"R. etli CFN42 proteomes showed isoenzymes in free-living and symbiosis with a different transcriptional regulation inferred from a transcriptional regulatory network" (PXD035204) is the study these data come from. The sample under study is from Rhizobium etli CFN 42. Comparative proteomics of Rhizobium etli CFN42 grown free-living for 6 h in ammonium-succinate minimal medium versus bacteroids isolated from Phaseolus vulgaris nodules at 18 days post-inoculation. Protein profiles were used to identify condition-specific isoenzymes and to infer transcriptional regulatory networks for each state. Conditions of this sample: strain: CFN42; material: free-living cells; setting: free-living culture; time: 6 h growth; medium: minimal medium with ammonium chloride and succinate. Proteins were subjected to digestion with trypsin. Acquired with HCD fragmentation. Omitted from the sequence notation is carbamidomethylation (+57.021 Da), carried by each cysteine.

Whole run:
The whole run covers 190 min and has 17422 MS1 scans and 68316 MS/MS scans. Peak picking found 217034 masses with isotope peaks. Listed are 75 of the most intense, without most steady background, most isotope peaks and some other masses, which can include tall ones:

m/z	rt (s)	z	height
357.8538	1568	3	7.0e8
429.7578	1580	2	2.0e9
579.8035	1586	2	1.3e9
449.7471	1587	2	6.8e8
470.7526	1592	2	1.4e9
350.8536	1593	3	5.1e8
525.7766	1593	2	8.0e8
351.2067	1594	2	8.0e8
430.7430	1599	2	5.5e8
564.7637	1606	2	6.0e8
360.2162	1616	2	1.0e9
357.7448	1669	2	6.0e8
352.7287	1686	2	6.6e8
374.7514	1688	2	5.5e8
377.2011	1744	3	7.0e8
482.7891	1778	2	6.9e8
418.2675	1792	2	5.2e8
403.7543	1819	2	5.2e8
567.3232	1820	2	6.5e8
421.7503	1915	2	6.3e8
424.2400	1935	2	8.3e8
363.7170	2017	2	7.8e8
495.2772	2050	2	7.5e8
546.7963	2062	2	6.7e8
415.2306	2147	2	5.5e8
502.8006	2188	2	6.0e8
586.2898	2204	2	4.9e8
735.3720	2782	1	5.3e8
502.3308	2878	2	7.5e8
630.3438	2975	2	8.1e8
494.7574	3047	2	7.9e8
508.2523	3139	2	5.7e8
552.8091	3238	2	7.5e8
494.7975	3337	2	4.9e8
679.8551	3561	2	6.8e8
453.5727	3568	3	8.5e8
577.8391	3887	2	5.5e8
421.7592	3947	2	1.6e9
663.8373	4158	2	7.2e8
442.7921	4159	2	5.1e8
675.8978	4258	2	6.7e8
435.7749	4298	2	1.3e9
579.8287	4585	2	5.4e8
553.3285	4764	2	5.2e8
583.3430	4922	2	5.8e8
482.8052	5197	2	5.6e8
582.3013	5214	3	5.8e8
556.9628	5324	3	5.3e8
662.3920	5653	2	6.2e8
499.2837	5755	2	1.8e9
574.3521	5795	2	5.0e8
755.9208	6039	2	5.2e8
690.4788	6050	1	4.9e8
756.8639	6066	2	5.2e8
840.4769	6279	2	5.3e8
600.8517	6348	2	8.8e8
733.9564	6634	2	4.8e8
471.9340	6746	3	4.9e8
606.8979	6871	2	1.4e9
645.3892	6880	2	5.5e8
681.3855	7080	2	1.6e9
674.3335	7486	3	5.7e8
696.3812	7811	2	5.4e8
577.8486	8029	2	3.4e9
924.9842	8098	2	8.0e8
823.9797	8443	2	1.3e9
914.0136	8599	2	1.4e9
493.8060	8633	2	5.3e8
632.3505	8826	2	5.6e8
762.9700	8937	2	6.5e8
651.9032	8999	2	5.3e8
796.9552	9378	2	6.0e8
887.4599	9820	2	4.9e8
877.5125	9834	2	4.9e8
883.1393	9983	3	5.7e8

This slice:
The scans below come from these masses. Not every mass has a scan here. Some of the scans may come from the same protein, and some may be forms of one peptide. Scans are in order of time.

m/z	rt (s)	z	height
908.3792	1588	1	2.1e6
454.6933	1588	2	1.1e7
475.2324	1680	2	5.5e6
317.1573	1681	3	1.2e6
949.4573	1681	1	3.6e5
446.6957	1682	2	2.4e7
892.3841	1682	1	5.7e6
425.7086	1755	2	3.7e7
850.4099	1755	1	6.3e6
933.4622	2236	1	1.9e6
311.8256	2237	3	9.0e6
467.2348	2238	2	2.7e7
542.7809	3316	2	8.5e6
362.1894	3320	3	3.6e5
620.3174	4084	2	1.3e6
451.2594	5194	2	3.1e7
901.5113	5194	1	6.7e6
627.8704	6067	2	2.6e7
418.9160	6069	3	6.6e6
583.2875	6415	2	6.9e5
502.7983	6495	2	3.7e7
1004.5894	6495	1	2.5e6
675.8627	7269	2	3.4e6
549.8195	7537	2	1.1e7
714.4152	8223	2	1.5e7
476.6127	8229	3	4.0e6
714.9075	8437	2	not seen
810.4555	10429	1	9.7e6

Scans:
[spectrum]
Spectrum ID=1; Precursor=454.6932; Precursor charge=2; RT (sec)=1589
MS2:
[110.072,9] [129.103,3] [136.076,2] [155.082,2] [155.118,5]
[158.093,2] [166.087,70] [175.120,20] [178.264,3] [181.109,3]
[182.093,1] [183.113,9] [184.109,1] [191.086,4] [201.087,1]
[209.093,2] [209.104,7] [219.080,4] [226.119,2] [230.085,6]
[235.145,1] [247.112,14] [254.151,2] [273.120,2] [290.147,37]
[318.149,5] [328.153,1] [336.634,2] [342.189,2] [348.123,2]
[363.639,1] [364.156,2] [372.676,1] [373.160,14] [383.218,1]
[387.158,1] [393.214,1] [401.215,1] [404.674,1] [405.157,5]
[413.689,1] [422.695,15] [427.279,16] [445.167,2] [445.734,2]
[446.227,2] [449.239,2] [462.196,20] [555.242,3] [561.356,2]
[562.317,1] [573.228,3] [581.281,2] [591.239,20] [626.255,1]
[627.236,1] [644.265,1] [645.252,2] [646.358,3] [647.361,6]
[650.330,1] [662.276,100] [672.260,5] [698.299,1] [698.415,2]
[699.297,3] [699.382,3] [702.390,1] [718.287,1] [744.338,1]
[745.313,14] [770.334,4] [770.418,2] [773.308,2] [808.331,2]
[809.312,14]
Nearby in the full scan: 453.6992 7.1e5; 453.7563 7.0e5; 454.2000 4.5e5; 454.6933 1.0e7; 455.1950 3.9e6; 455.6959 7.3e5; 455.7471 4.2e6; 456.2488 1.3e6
Hits:
#1 VM[Oxidation]AEGDDR (prob. 99%)
Protein: Phosphoglucosamine mutase (glmM, Q2K4M3)
Fragment annotation:
158.093  y1-NH3+
175.120  y1+
183.113  b2-CH4SO+
191.086  internal M[Oxidation]A-CO
201.087  internal AE
219.080  internal M[Oxidation]A
247.112  b2+
254.151  b3-CH4SO+
273.120  y2-NH3+
290.147  y2+
318.149  b3+
348.123  internal M[Oxidation]AE
373.160  y7-CH4SO++
405.157  y7++
422.695  precursor-CH4SO++
445.167  y4-NH3+
462.196  y4+
555.242  b6-CH4SO+
573.228  y5-H2O+
591.239  y5+
644.265  y6-H2O+
645.252  y6-NH3+
662.276  y6+
745.313  y7-CH4SO+
809.312  y7+

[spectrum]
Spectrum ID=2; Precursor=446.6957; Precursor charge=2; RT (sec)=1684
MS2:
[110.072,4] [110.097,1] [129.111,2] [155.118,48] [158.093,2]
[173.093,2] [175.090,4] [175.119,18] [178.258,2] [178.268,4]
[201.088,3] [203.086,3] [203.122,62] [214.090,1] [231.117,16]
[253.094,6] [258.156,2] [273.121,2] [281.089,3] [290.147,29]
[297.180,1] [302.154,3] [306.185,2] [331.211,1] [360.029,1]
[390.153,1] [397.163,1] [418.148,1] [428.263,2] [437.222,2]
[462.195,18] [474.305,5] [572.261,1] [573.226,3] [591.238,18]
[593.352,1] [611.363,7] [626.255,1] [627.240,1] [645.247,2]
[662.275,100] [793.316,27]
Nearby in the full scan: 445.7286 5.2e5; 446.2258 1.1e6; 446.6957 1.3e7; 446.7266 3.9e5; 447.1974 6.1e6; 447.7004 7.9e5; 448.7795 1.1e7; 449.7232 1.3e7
Relative to scan 1, the neutral mass is about 16.00 Da lighter. The peaks in common include scan 1's y1+, y2+, y4+, y5+ and y6+. Shifted by that mass, divided by the ion's charge: that scan's b2+ to 231.117, b3+ to 302.154, y7+ to 793.316, y7++ to 397.163.
Hits:
#1 VMAEGDDR (prob. 99%)
Protein: Phosphoglucosamine mutase (glmM, Q2K4M3)
Fragment annotation:
158.093  y1-NH3+
173.093  internal AE-CO
175.090  internal MA-CO
175.119  y1+
201.088  internal AE
203.086  internal MA
203.122  a2+
231.117  b2+
273.121  y2-NH3+
290.147  y2+
302.154  b3+
397.163  y7++
462.195  y4+
573.226  y5-H2O+
591.238  y5+
645.247  y6-NH3+
662.275  y6+
793.316  y7+

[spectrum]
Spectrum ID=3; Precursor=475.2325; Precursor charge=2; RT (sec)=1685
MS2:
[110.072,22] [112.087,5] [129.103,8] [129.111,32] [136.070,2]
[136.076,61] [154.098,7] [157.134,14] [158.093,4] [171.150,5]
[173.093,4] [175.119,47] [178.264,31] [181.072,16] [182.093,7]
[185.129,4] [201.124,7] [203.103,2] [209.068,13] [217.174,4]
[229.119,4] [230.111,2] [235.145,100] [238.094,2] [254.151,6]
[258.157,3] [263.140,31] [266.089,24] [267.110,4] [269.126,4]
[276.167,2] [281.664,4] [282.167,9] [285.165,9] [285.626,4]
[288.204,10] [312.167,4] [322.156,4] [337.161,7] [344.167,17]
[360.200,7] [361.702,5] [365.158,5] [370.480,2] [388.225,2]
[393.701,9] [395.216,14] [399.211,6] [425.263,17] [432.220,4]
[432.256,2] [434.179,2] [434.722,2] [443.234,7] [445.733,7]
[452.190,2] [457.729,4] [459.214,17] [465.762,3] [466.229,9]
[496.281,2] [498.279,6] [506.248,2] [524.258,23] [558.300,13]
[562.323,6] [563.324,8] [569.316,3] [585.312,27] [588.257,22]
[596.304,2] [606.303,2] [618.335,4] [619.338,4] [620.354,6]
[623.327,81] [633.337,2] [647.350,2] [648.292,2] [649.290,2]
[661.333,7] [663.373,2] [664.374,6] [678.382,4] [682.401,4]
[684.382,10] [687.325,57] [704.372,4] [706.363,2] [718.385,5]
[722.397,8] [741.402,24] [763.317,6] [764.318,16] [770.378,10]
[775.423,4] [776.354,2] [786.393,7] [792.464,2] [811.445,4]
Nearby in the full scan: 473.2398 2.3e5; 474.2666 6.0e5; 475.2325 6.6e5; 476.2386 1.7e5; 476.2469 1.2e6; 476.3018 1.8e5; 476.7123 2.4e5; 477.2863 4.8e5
Hits:
#1 YVVEHM[Oxidation]R (prob. 99%)
Protein: Phosphoglucosamine mutase (glmM, Q2K4M3)
Fragment annotation:
110.072  imm(H)
112.087  imm(R-NH3)
136.076  imm(Y)
158.093  y1-NH3+
175.119  y1+
235.145  a2+
258.157  y2-CH4SO+
263.140  b2+
285.626  y4-H2O++
312.167  y5-CH4SO++
322.156  y2+
344.167  y5++
361.702  y6-CH4SO++
393.701  y6++
395.216  y3-CH4SO+
443.234  precursor-CH4SO++
459.214  y3+
466.229  precursor-H2O++
524.258  y4-CH4SO+
588.257  y4+
623.327  y5-CH4SO+
687.325  y5+
722.397  y6-CH4SO+
786.393  y6+

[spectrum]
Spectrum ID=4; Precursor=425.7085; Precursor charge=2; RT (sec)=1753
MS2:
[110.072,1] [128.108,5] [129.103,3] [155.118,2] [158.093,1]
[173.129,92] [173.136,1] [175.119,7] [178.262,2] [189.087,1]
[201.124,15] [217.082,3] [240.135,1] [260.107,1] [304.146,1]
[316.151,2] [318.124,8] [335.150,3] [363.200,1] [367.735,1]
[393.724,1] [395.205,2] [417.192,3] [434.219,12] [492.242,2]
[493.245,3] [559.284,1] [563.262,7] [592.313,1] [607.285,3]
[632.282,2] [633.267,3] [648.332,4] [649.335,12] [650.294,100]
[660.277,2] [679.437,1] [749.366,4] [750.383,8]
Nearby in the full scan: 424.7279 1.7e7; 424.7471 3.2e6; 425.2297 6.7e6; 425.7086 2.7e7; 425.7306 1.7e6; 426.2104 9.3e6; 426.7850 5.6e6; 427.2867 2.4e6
Hits:
#1 TVSEVCR (prob. 99%)
Protein: Phosphoglucosamine mutase (glmM, Q2K4M3)
Fragment annotation:
158.093  y1-NH3+
173.129  a2+
175.119  y1+
189.087  internal SE-CO
201.124  b2+
217.082  internal SE
260.107  internal VC
316.151  internal VSE
318.124  y2-NH3+
335.150  y2+
434.219  y3+
563.262  y4+
632.282  y5-H2O+
633.267  y5-NH3+
650.294  y5+
749.366  y6+

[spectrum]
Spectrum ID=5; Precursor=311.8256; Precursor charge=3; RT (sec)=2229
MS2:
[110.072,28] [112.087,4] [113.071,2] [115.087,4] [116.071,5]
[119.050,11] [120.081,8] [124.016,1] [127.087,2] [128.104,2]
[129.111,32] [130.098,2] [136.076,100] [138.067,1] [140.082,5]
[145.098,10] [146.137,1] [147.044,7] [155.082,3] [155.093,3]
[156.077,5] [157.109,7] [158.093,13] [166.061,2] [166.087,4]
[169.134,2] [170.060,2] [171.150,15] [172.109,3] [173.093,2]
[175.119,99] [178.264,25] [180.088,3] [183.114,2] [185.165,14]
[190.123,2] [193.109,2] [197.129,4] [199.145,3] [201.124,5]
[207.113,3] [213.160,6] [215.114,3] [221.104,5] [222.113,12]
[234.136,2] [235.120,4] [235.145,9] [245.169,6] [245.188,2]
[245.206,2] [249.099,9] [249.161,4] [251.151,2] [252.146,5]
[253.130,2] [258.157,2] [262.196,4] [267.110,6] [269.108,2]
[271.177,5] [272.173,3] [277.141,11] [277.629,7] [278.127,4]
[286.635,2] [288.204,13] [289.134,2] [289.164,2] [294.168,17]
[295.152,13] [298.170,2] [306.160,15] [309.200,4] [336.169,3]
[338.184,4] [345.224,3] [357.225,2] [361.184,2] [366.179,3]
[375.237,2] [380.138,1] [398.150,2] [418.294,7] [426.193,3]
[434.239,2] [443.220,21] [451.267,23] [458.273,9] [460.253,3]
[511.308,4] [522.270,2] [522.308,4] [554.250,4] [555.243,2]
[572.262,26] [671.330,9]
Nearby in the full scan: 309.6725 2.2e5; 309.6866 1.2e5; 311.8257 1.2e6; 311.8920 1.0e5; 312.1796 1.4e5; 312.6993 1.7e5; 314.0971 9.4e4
Relative to scan 3, the neutral mass is about 16.00 Da lighter. The peaks in common include scan 3's y1+. Shifted by that mass, divided by the ion's charge: scan 3's y2+ to 306.160, y3+ to 443.220, y4+ to 572.262, y5+ to 671.330, y5++ to 336.169.
Hits:
#1 YVVEHMR (prob. 99%)
Protein: Phosphoglucosamine mutase (glmM, Q2K4M3)
Fragment annotation:
110.072  imm(H)
112.087  imm(R-NH3)
136.076  imm(Y)
157.109  y1-H2O+
158.093  y1-NH3+
171.150  internal VV-CO
175.119  y1+
199.145  internal VV
222.113  y3++
235.145  a2+
249.099  internal EH-H2O
267.110  internal EH
269.108  internal HM
277.629  y4-H2O++
286.635  y4++
289.134  y2-NH3+
306.160  y2+
336.169  y5++
366.179  internal VEH
380.138  internal EHM-H2O
398.150  internal EHM
426.193  y3-NH3+
443.220  y3+
554.250  y4-H2O+
572.262  y4+
671.330  y5+

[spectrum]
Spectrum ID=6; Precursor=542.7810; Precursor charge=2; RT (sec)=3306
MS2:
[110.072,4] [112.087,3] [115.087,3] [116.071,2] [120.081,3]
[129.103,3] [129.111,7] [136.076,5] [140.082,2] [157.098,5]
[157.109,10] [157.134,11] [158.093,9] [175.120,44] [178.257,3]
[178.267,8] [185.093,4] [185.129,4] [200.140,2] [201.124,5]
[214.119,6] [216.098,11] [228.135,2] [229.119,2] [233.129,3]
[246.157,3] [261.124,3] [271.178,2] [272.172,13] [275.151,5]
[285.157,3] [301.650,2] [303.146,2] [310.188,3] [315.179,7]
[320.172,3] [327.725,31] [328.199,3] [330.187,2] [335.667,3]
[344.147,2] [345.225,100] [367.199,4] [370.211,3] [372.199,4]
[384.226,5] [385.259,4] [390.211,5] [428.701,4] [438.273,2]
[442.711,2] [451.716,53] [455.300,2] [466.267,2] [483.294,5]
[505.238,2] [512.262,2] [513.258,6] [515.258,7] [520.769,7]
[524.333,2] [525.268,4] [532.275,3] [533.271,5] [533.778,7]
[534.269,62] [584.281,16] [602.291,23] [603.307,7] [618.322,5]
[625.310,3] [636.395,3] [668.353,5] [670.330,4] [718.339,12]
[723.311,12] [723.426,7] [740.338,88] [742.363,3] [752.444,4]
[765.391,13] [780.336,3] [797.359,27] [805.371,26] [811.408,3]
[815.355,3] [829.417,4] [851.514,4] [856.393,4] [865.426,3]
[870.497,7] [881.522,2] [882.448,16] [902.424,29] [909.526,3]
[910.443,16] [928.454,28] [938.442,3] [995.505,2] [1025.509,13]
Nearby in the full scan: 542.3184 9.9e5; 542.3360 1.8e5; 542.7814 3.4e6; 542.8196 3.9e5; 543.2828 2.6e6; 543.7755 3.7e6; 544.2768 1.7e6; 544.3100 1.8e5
Hits:
#1 RYFGTDGIR (prob. 99%)
Protein: Phosphoglucosamine mutase (glmM, Q2K4M3)
Fragment annotation:
112.087  imm(R-NH3)
120.081  imm(F)
136.076  imm(Y)
157.109  y1-H2O+
158.093  y1-NH3+
175.120  y1+
271.178  y2-NH3+
303.146  b2-NH3+
320.172  b2+
328.199  y3-NH3+
345.225  y3+
533.778  precursor-H2O++
534.269  precursor-NH3++
618.322  y6+
625.310  b5+
723.311  b6-NH3+
740.338  b6+
765.391  y7+
780.336  b7-NH3+
797.359  b7+
882.448  a8+
910.443  b8+
928.454  y8+

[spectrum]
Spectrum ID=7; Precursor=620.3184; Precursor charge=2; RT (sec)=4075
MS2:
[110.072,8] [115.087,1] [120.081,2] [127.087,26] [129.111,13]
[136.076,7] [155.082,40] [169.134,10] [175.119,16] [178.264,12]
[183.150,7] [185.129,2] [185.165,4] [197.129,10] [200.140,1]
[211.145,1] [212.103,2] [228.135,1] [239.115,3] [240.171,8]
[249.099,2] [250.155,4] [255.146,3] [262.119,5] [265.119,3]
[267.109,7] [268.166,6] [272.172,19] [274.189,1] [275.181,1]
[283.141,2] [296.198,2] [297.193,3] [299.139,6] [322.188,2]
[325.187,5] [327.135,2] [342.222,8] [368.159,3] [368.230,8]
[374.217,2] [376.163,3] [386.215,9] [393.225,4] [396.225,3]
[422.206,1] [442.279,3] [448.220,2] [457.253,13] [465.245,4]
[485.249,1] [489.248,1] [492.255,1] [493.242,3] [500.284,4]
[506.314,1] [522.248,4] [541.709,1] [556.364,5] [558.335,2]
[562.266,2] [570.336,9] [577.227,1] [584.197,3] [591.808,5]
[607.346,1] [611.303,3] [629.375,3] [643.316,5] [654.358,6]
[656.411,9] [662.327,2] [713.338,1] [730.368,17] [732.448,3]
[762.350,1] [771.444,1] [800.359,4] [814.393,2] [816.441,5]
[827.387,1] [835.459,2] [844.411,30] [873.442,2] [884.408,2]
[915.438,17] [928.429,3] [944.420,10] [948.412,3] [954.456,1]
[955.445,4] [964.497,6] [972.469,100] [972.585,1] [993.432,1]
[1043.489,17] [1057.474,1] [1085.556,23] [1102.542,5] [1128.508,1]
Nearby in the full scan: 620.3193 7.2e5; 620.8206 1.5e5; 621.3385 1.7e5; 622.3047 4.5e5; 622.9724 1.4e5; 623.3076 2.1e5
Hits:
#1 GPIGANCLANPR (prob. 99%)
Protein: Homogentisate 1,2-dioxygenase (hmgA, Q2K9E5)
Fragment annotation:
127.087  a2+
155.082  b2+
175.119  y1+
183.150  internal PI-CO
185.129  internal LA
211.145  internal PI
212.103  internal NP
240.171  a3+
250.155  b3-H2O+
255.146  y2-NH3+
268.166  b3+
272.172  y2+
283.141  internal ANP
297.193  a4+
325.187  b4+
368.230  a5+
386.215  y3+
396.225  b5+
457.253  y4+
492.255  b6-H2O+
493.242  b6-NH3+
570.336  y5+
591.808  y11++
713.338  y6-NH3+
730.368  y6+
827.387  y7-NH3+
844.411  y7+
955.445  y9-NH3+
972.469  y9+
1085.556  y10+

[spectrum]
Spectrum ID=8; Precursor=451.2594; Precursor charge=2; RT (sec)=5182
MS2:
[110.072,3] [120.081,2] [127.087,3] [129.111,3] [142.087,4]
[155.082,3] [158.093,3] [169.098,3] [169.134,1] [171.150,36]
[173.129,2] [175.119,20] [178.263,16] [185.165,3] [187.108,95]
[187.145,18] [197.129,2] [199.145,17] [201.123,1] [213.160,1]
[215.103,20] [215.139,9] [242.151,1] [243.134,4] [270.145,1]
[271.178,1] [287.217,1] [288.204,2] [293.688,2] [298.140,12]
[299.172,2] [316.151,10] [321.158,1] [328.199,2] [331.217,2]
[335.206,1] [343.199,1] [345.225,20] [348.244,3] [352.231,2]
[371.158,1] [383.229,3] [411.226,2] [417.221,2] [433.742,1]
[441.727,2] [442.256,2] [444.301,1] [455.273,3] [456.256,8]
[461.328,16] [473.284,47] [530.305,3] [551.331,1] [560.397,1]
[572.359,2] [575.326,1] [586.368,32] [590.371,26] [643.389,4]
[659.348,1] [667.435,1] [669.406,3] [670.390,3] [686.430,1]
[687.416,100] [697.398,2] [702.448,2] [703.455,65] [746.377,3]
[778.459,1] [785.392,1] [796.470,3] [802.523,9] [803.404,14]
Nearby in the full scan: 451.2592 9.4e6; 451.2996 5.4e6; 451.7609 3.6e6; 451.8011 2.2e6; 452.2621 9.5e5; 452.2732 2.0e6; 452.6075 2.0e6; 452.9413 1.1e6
Hits:
#1 DVTLQGLR (prob. 99%)
Protein: Phosphoglucosamine mutase (glmM, Q2K4M3)
Fragment annotation:
158.093  y1-NH3+
173.129  internal VT-CO
175.119  y1+
187.108  a2+
187.145  internal TL-CO
197.129  internal TL-H2O
201.123  internal VT
215.103  b2+
215.139  internal TL
242.151  internal LQ
271.178  y2-NH3+
288.204  y2+
293.688  y5++
298.140  b3-H2O+
299.172  internal LQG
316.151  b3+
328.199  y3-NH3+
335.206  y6-H2O++
343.199  internal TLQ
345.225  y3+
411.226  b4-H2O+
442.256  precursor-H2O++
455.273  y4-H2O+
456.256  y4-NH3+
473.284  y4+
586.368  y5+
669.406  y6-H2O+
670.390  y6-NH3+
687.416  y6+

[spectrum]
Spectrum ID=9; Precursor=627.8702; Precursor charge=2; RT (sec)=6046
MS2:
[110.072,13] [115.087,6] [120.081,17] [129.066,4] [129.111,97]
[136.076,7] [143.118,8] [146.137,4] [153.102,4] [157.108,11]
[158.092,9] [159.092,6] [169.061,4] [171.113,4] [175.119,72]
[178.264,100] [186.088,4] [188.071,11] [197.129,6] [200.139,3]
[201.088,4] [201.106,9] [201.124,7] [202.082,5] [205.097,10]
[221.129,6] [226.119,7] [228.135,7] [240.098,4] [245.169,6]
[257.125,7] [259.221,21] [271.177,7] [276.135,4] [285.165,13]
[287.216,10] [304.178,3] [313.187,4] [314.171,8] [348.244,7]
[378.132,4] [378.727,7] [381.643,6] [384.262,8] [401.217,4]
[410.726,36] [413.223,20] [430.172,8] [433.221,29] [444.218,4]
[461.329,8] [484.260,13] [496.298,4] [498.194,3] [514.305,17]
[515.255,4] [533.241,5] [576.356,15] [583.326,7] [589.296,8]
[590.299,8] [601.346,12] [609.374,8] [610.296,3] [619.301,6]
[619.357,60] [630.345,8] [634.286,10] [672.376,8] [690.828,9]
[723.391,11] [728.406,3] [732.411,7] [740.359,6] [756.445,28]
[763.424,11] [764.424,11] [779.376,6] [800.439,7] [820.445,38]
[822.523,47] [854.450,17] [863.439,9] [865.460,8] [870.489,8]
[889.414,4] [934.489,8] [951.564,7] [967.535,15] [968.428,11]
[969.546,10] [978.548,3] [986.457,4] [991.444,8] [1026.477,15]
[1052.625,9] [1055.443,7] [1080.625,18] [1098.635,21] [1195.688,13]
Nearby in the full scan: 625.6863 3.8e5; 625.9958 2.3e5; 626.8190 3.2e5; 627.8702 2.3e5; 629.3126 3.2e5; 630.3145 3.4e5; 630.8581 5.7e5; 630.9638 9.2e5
Hits:
#1 RFEPVPQLLR (prob. 99%)
Protein: Phosphoglucosamine mutase (glmM, Q2K4M3)
Fragment annotation:
120.081  imm(F)
157.108  y1-H2O+
158.092  y1-NH3+
175.119  y1+
271.177  y2-NH3+
304.178  b2+
384.262  y3-NH3+
433.221  b3+
609.374  y5-NH3+
619.357  precursor-NH3++
822.523  y7+
854.450  b7+
951.564  y8+
967.535  b8+
1052.625  a9+
1080.625  b9+
1098.635  y9+

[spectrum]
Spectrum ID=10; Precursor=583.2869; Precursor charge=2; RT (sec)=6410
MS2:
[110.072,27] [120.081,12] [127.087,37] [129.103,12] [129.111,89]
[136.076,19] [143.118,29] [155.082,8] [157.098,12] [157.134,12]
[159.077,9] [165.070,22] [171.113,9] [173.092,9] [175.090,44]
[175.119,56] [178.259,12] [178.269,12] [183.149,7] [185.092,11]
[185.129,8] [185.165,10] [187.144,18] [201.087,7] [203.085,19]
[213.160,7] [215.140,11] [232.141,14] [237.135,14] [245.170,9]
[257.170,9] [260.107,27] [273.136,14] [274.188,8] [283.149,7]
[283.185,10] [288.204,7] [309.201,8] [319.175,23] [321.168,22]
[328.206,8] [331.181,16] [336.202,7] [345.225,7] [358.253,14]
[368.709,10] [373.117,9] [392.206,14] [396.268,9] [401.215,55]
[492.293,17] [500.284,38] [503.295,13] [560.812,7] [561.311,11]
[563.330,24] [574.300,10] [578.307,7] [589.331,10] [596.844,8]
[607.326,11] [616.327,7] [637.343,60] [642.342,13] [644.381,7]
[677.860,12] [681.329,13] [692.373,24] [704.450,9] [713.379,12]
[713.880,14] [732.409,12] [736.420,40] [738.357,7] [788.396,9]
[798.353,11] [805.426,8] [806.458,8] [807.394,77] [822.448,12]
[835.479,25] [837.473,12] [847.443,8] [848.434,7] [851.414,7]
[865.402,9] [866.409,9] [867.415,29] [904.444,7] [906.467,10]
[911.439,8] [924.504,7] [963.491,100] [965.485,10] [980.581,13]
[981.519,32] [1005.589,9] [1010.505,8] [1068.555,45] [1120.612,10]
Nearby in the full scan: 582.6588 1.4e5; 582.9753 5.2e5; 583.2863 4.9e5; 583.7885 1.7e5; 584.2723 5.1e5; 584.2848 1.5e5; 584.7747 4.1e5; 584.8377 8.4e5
Hits:
#1 AMGVDEAFIGR (prob. 99%)
Protein: Hypothetical conserved protein (RHE_CH00256, Q2KDK7)
Fragment annotation:
120.081  imm(F)
175.090  a2+
175.119  y1+
203.085  b2+
232.141  y2+
260.107  b3+
345.225  y3+
492.293  y4+
563.330  y5+
692.373  y6+
807.394  y7+
906.467  y8+
963.491  y9+

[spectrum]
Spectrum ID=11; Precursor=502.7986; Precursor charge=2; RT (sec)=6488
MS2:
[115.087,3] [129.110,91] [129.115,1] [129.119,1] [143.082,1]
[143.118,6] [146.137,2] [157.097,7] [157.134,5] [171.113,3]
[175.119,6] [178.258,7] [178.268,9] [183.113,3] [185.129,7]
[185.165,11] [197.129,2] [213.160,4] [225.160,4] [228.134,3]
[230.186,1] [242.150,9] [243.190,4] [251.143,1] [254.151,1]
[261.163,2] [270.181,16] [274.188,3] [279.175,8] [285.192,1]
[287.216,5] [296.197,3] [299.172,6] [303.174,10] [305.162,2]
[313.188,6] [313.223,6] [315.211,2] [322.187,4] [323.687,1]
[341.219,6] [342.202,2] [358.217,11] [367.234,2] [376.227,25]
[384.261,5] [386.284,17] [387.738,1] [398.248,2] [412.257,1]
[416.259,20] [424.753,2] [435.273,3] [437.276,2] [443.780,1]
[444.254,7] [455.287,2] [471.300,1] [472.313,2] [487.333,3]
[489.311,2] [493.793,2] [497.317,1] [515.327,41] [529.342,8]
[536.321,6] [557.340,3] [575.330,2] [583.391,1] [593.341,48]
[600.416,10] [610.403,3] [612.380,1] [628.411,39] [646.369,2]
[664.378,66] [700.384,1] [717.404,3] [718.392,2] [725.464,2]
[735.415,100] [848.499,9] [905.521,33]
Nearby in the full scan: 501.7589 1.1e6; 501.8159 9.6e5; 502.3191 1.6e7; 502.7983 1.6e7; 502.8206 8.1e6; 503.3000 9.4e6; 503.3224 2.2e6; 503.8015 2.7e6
Hits:
#1 VGIAAGTIFR (prob. 99%)
Protein: Phosphoglucosamine mutase (glmM, Q2K4M3)
Fragment annotation:
115.087  internal AA-CO
143.082  internal AA
143.118  internal GI-CO
157.097  b2+
157.134  internal IA-CO
171.113  internal GI
175.119  y1+
185.129  internal IA
242.150  internal GIA
270.181  b3+
305.162  y2-NH3+
313.188  internal GIAA
313.223  a4+
322.187  y2+
323.687  y6-H2O++
341.219  b4+
384.261  a5+
412.257  b5+
424.753  y8++
435.273  y3+
493.793  precursor-H2O++
536.321  y4+
575.330  y5-H2O+
593.341  y5+
646.369  y6-H2O+
664.378  y6+
717.404  y7-H2O+
718.392  y7-NH3+
735.415  y7+
848.499  y8+
905.521  y9+

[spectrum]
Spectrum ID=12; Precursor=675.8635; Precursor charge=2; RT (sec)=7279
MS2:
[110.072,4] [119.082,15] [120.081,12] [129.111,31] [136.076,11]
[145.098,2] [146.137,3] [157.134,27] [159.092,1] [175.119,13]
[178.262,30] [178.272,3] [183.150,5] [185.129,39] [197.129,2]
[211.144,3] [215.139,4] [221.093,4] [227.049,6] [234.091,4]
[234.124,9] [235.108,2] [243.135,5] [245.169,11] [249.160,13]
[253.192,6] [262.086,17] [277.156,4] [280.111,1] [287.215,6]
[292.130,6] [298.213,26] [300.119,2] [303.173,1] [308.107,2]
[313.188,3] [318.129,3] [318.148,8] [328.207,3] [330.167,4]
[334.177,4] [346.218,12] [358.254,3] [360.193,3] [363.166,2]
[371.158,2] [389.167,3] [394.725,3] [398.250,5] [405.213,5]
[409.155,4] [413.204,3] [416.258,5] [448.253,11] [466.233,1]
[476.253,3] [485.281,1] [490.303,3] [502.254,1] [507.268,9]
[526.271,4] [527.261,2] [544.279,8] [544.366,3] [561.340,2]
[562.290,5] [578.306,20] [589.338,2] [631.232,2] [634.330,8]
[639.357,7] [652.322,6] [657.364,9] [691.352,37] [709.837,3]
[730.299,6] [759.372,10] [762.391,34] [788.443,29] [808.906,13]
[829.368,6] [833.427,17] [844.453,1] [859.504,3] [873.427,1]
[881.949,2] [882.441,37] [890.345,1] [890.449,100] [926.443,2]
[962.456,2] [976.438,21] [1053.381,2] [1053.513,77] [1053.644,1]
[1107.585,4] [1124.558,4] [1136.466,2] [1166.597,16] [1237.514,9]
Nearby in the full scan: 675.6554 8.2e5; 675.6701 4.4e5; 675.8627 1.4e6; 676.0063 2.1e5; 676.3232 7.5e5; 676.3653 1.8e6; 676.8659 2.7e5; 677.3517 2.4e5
Hits:
#1 ALLYGAAGWTATR (prob. 99%)
Protein: Outer membrane protein (ropB2, Q2K636)
Fragment annotation:
136.076  imm(Y)
157.134  a2+
159.092  imm(W)
175.119  y1+
185.129  b2+
221.093  internal YG
249.160  internal LY-CO
277.156  internal LY
292.130  internal YGA
298.213  b3+
334.177  internal LYG
363.166  internal YGAA
405.213  internal LYGA
448.253  y4+
527.261  y10++
561.340  a6+
589.338  b6+
634.330  y5+
691.352  y6+
762.391  y7+
833.427  y8+
873.427  y9-NH3+
890.449  y9+
1053.513  y10+
1166.597  y11+

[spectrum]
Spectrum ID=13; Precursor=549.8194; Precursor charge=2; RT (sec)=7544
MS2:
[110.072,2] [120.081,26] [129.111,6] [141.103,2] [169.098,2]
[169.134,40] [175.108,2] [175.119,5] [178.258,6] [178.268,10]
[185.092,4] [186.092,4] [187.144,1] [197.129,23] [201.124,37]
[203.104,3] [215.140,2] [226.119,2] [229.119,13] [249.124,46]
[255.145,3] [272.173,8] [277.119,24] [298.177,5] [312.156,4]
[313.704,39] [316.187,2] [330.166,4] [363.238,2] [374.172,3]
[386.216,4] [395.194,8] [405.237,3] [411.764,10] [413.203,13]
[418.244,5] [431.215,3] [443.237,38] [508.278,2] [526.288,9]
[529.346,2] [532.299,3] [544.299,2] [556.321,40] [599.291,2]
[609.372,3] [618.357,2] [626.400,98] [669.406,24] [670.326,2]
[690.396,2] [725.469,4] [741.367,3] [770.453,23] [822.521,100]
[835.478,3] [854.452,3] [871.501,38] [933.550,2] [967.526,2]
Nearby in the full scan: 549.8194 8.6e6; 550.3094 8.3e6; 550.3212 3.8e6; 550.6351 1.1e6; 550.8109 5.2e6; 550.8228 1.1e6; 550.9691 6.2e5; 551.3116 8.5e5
Against scan 9, this peptide measures about 156.10 Da lighter. Shared peaks include that scan's y1+ and y7+. Moved by the same mass: scan 9's b3+ to 277.119 (b2+ here).
Hits:
#1 FEPVPQLLR (prob. 99%)
Protein: Phosphoglucosamine mutase (glmM, Q2K4M3)
Fragment annotation:
120.081  imm(F)
169.134  internal PV-CO
175.119  y1+
197.129  internal PV
226.119  internal PQ
249.124  a2+
277.119  b2+
313.704  y5++
363.238  y6++
374.172  b3+
411.764  y7++
529.346  y4+
609.372  y5-NH3+
626.400  y5+
725.469  y6+
822.521  y7+
933.550  y8-H2O+
Probably co-isolated: DITTLLGNPR [z=2] - b2+ 229.119, y2+ 272.173, b3+ 330.166, y3+ 386.216, b4+ 431.215, y4+ 443.237, b5+ 544.299, y5+ 556.321, y6+ 669.406, y7+ 770.453, y8+ 871.501

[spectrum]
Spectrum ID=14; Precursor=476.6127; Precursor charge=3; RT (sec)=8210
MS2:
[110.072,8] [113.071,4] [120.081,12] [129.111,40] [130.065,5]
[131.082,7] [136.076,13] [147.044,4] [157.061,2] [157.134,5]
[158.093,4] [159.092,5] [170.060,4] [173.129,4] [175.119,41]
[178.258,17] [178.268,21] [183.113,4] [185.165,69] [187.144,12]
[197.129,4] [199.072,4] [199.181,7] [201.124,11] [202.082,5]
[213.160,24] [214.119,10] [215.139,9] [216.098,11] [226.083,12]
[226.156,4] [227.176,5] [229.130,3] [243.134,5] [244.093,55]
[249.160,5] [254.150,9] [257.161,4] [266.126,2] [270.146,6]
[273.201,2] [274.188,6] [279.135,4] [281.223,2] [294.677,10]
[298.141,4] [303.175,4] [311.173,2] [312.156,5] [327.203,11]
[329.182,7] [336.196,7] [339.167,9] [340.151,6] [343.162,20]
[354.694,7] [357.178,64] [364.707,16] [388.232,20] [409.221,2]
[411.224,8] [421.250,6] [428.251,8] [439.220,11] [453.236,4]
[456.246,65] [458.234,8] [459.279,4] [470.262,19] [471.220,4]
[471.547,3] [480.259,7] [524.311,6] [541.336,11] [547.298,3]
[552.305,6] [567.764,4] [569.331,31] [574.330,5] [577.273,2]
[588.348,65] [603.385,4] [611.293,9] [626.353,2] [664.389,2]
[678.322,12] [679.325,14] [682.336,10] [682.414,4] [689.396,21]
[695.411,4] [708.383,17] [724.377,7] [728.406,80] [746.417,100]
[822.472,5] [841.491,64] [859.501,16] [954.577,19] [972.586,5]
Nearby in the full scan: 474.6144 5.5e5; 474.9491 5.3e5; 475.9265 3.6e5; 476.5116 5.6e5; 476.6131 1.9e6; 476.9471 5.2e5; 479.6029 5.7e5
Hits:
#1 IVNELIGTISNVR (prob. 99%)
Protein: Phosphoglucosamine mutase (glmM, Q2K4M3)
Fragment annotation:
158.093  y1-NH3+
173.129  internal IS-CO
175.119  y1+
183.113  internal IS-H2O
185.165  a2+
187.144  internal TI-CO
197.129  internal TI-H2O
199.181  internal LI-CO
201.124  internal IS
202.082  internal SN
213.160  b2+
214.119  internal VN
215.139  internal TI
216.098  internal NE-CO
226.083  internal NE-H2O
227.176  internal LI
229.130  y4-H2O++
243.134  internal EL
244.093  internal NE
257.161  y2-NH3+
274.188  y2+
294.677  y5++
327.203  b3+
336.196  y6-H2O++
339.167  internal NEL-H2O
343.162  internal VNE
357.178  internal NEL
364.707  y7-H2O++
388.232  y3+
421.250  y8-H2O++
428.251  a4+
439.220  b4-NH3+
456.246  b4+
458.234  y4-NH3+
470.262  internal NELI
541.336  a5+
552.305  b5-NH3+
569.331  b5+
588.348  y5+
682.414  b6+
689.396  y6+
728.406  y7-H2O+
746.417  y7+
822.472  b8-H2O+
841.491  y8-H2O+
859.501  y8+
954.577  y9-H2O+
972.586  y9+

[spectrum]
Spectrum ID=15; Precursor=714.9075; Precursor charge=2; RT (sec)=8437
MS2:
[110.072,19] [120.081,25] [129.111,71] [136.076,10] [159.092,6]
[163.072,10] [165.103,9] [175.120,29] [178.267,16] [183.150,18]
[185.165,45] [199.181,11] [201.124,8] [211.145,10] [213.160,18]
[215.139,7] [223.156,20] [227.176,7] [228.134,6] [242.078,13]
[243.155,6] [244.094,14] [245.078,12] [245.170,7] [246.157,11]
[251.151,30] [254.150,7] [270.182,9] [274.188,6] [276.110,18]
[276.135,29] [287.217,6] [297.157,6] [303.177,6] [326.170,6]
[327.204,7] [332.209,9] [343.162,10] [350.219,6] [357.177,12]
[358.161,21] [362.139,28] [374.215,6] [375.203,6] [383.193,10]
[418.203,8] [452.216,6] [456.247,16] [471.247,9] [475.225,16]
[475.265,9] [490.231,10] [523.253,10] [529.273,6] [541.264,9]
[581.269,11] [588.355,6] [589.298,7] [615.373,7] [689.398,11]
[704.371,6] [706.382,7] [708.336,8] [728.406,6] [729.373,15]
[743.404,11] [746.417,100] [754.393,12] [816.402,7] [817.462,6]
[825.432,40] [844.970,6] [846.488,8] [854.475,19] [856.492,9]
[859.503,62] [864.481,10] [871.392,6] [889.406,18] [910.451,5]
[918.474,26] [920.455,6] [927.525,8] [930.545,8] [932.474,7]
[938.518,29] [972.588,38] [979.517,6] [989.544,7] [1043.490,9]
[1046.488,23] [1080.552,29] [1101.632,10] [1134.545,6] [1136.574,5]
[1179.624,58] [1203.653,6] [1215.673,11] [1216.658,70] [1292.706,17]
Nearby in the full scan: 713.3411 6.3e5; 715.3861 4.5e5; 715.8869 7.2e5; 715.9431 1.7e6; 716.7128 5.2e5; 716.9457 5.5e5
Relative to scan 14, the neutral mass is about 0.98 Da heavier. The peaks in common include that scan's b2+, y1+, y2+, y6+, y7+, y8+ and y9+.
Hits:
#1 IVN[Deamidated]ELIGTISNVR (prob. 95%)
Protein: Phosphoglucosamine mutase (glmM, Q2K4M3)
Fragment annotation:
175.120  y1+
185.165  a2+
213.160  b2+
274.188  y2+
358.161  internal N[Deamidated]EL
471.247  internal N[Deamidated]ELI
475.265  y4+
689.398  y6+
728.406  y7-H2O+
746.417  y7+
859.503  y8+
972.588  y9+
1101.632  y10+
1216.658  y11+

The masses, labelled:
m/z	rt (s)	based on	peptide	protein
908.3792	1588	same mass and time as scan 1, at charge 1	VM[Oxidation]AEGDDR	glmM
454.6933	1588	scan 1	VM[Oxidation]AEGDDR	glmM
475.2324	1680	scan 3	YVVEHM[Oxidation]R	glmM
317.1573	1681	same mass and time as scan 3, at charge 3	YVVEHM[Oxidation]R	glmM
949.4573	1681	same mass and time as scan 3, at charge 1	YVVEHM[Oxidation]R	glmM
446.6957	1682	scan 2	VMAEGDDR	glmM
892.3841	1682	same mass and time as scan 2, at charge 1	VMAEGDDR	glmM
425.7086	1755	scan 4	TVSEVCR	glmM
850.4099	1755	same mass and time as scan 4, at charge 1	TVSEVCR	glmM
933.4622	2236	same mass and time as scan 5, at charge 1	YVVEHMR	glmM
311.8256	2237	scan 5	YVVEHMR	glmM
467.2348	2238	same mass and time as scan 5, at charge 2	YVVEHMR	glmM
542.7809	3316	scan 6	RYFGTDGIR	glmM
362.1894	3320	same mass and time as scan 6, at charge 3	RYFGTDGIR	glmM
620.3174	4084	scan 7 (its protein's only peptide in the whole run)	GPIGANCLANPR	hmgA (rests on one peptide)
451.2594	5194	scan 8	DVTLQGLR	glmM
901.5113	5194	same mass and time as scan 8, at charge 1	DVTLQGLR	glmM
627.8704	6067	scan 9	RFEPVPQLLR	glmM
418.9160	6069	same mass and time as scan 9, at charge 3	RFEPVPQLLR	glmM
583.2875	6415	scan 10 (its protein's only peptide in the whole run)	AMGVDEAFIGR	Hypothetical conserved protein (Q2KDK7) (rests on one peptide)
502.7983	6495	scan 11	VGIAAGTIFR	glmM
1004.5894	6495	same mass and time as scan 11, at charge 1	VGIAAGTIFR	glmM
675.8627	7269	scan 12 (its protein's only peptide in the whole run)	ALLYGAAGWTATR	ropB2 (rests on one peptide)
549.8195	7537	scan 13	FEPVPQLLR	glmM
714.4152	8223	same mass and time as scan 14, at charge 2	IVNELIGTISNVR	glmM
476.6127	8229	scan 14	IVNELIGTISNVR	glmM
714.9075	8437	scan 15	IVN[Deamidated]ELIGTISNVR	glmM
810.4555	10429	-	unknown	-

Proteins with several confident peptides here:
- Scans 1, 2, 3, 4, 5, 6, 8, 9, 11, 13, 14 and 15: 9 peptides of Phosphoglucosamine mutase (glmM, Q2K4M3). These scans cover residues 4-12, 28-37, 171-178, 313-319, 361-377, 422-429 and 435-447 of its 450 residues.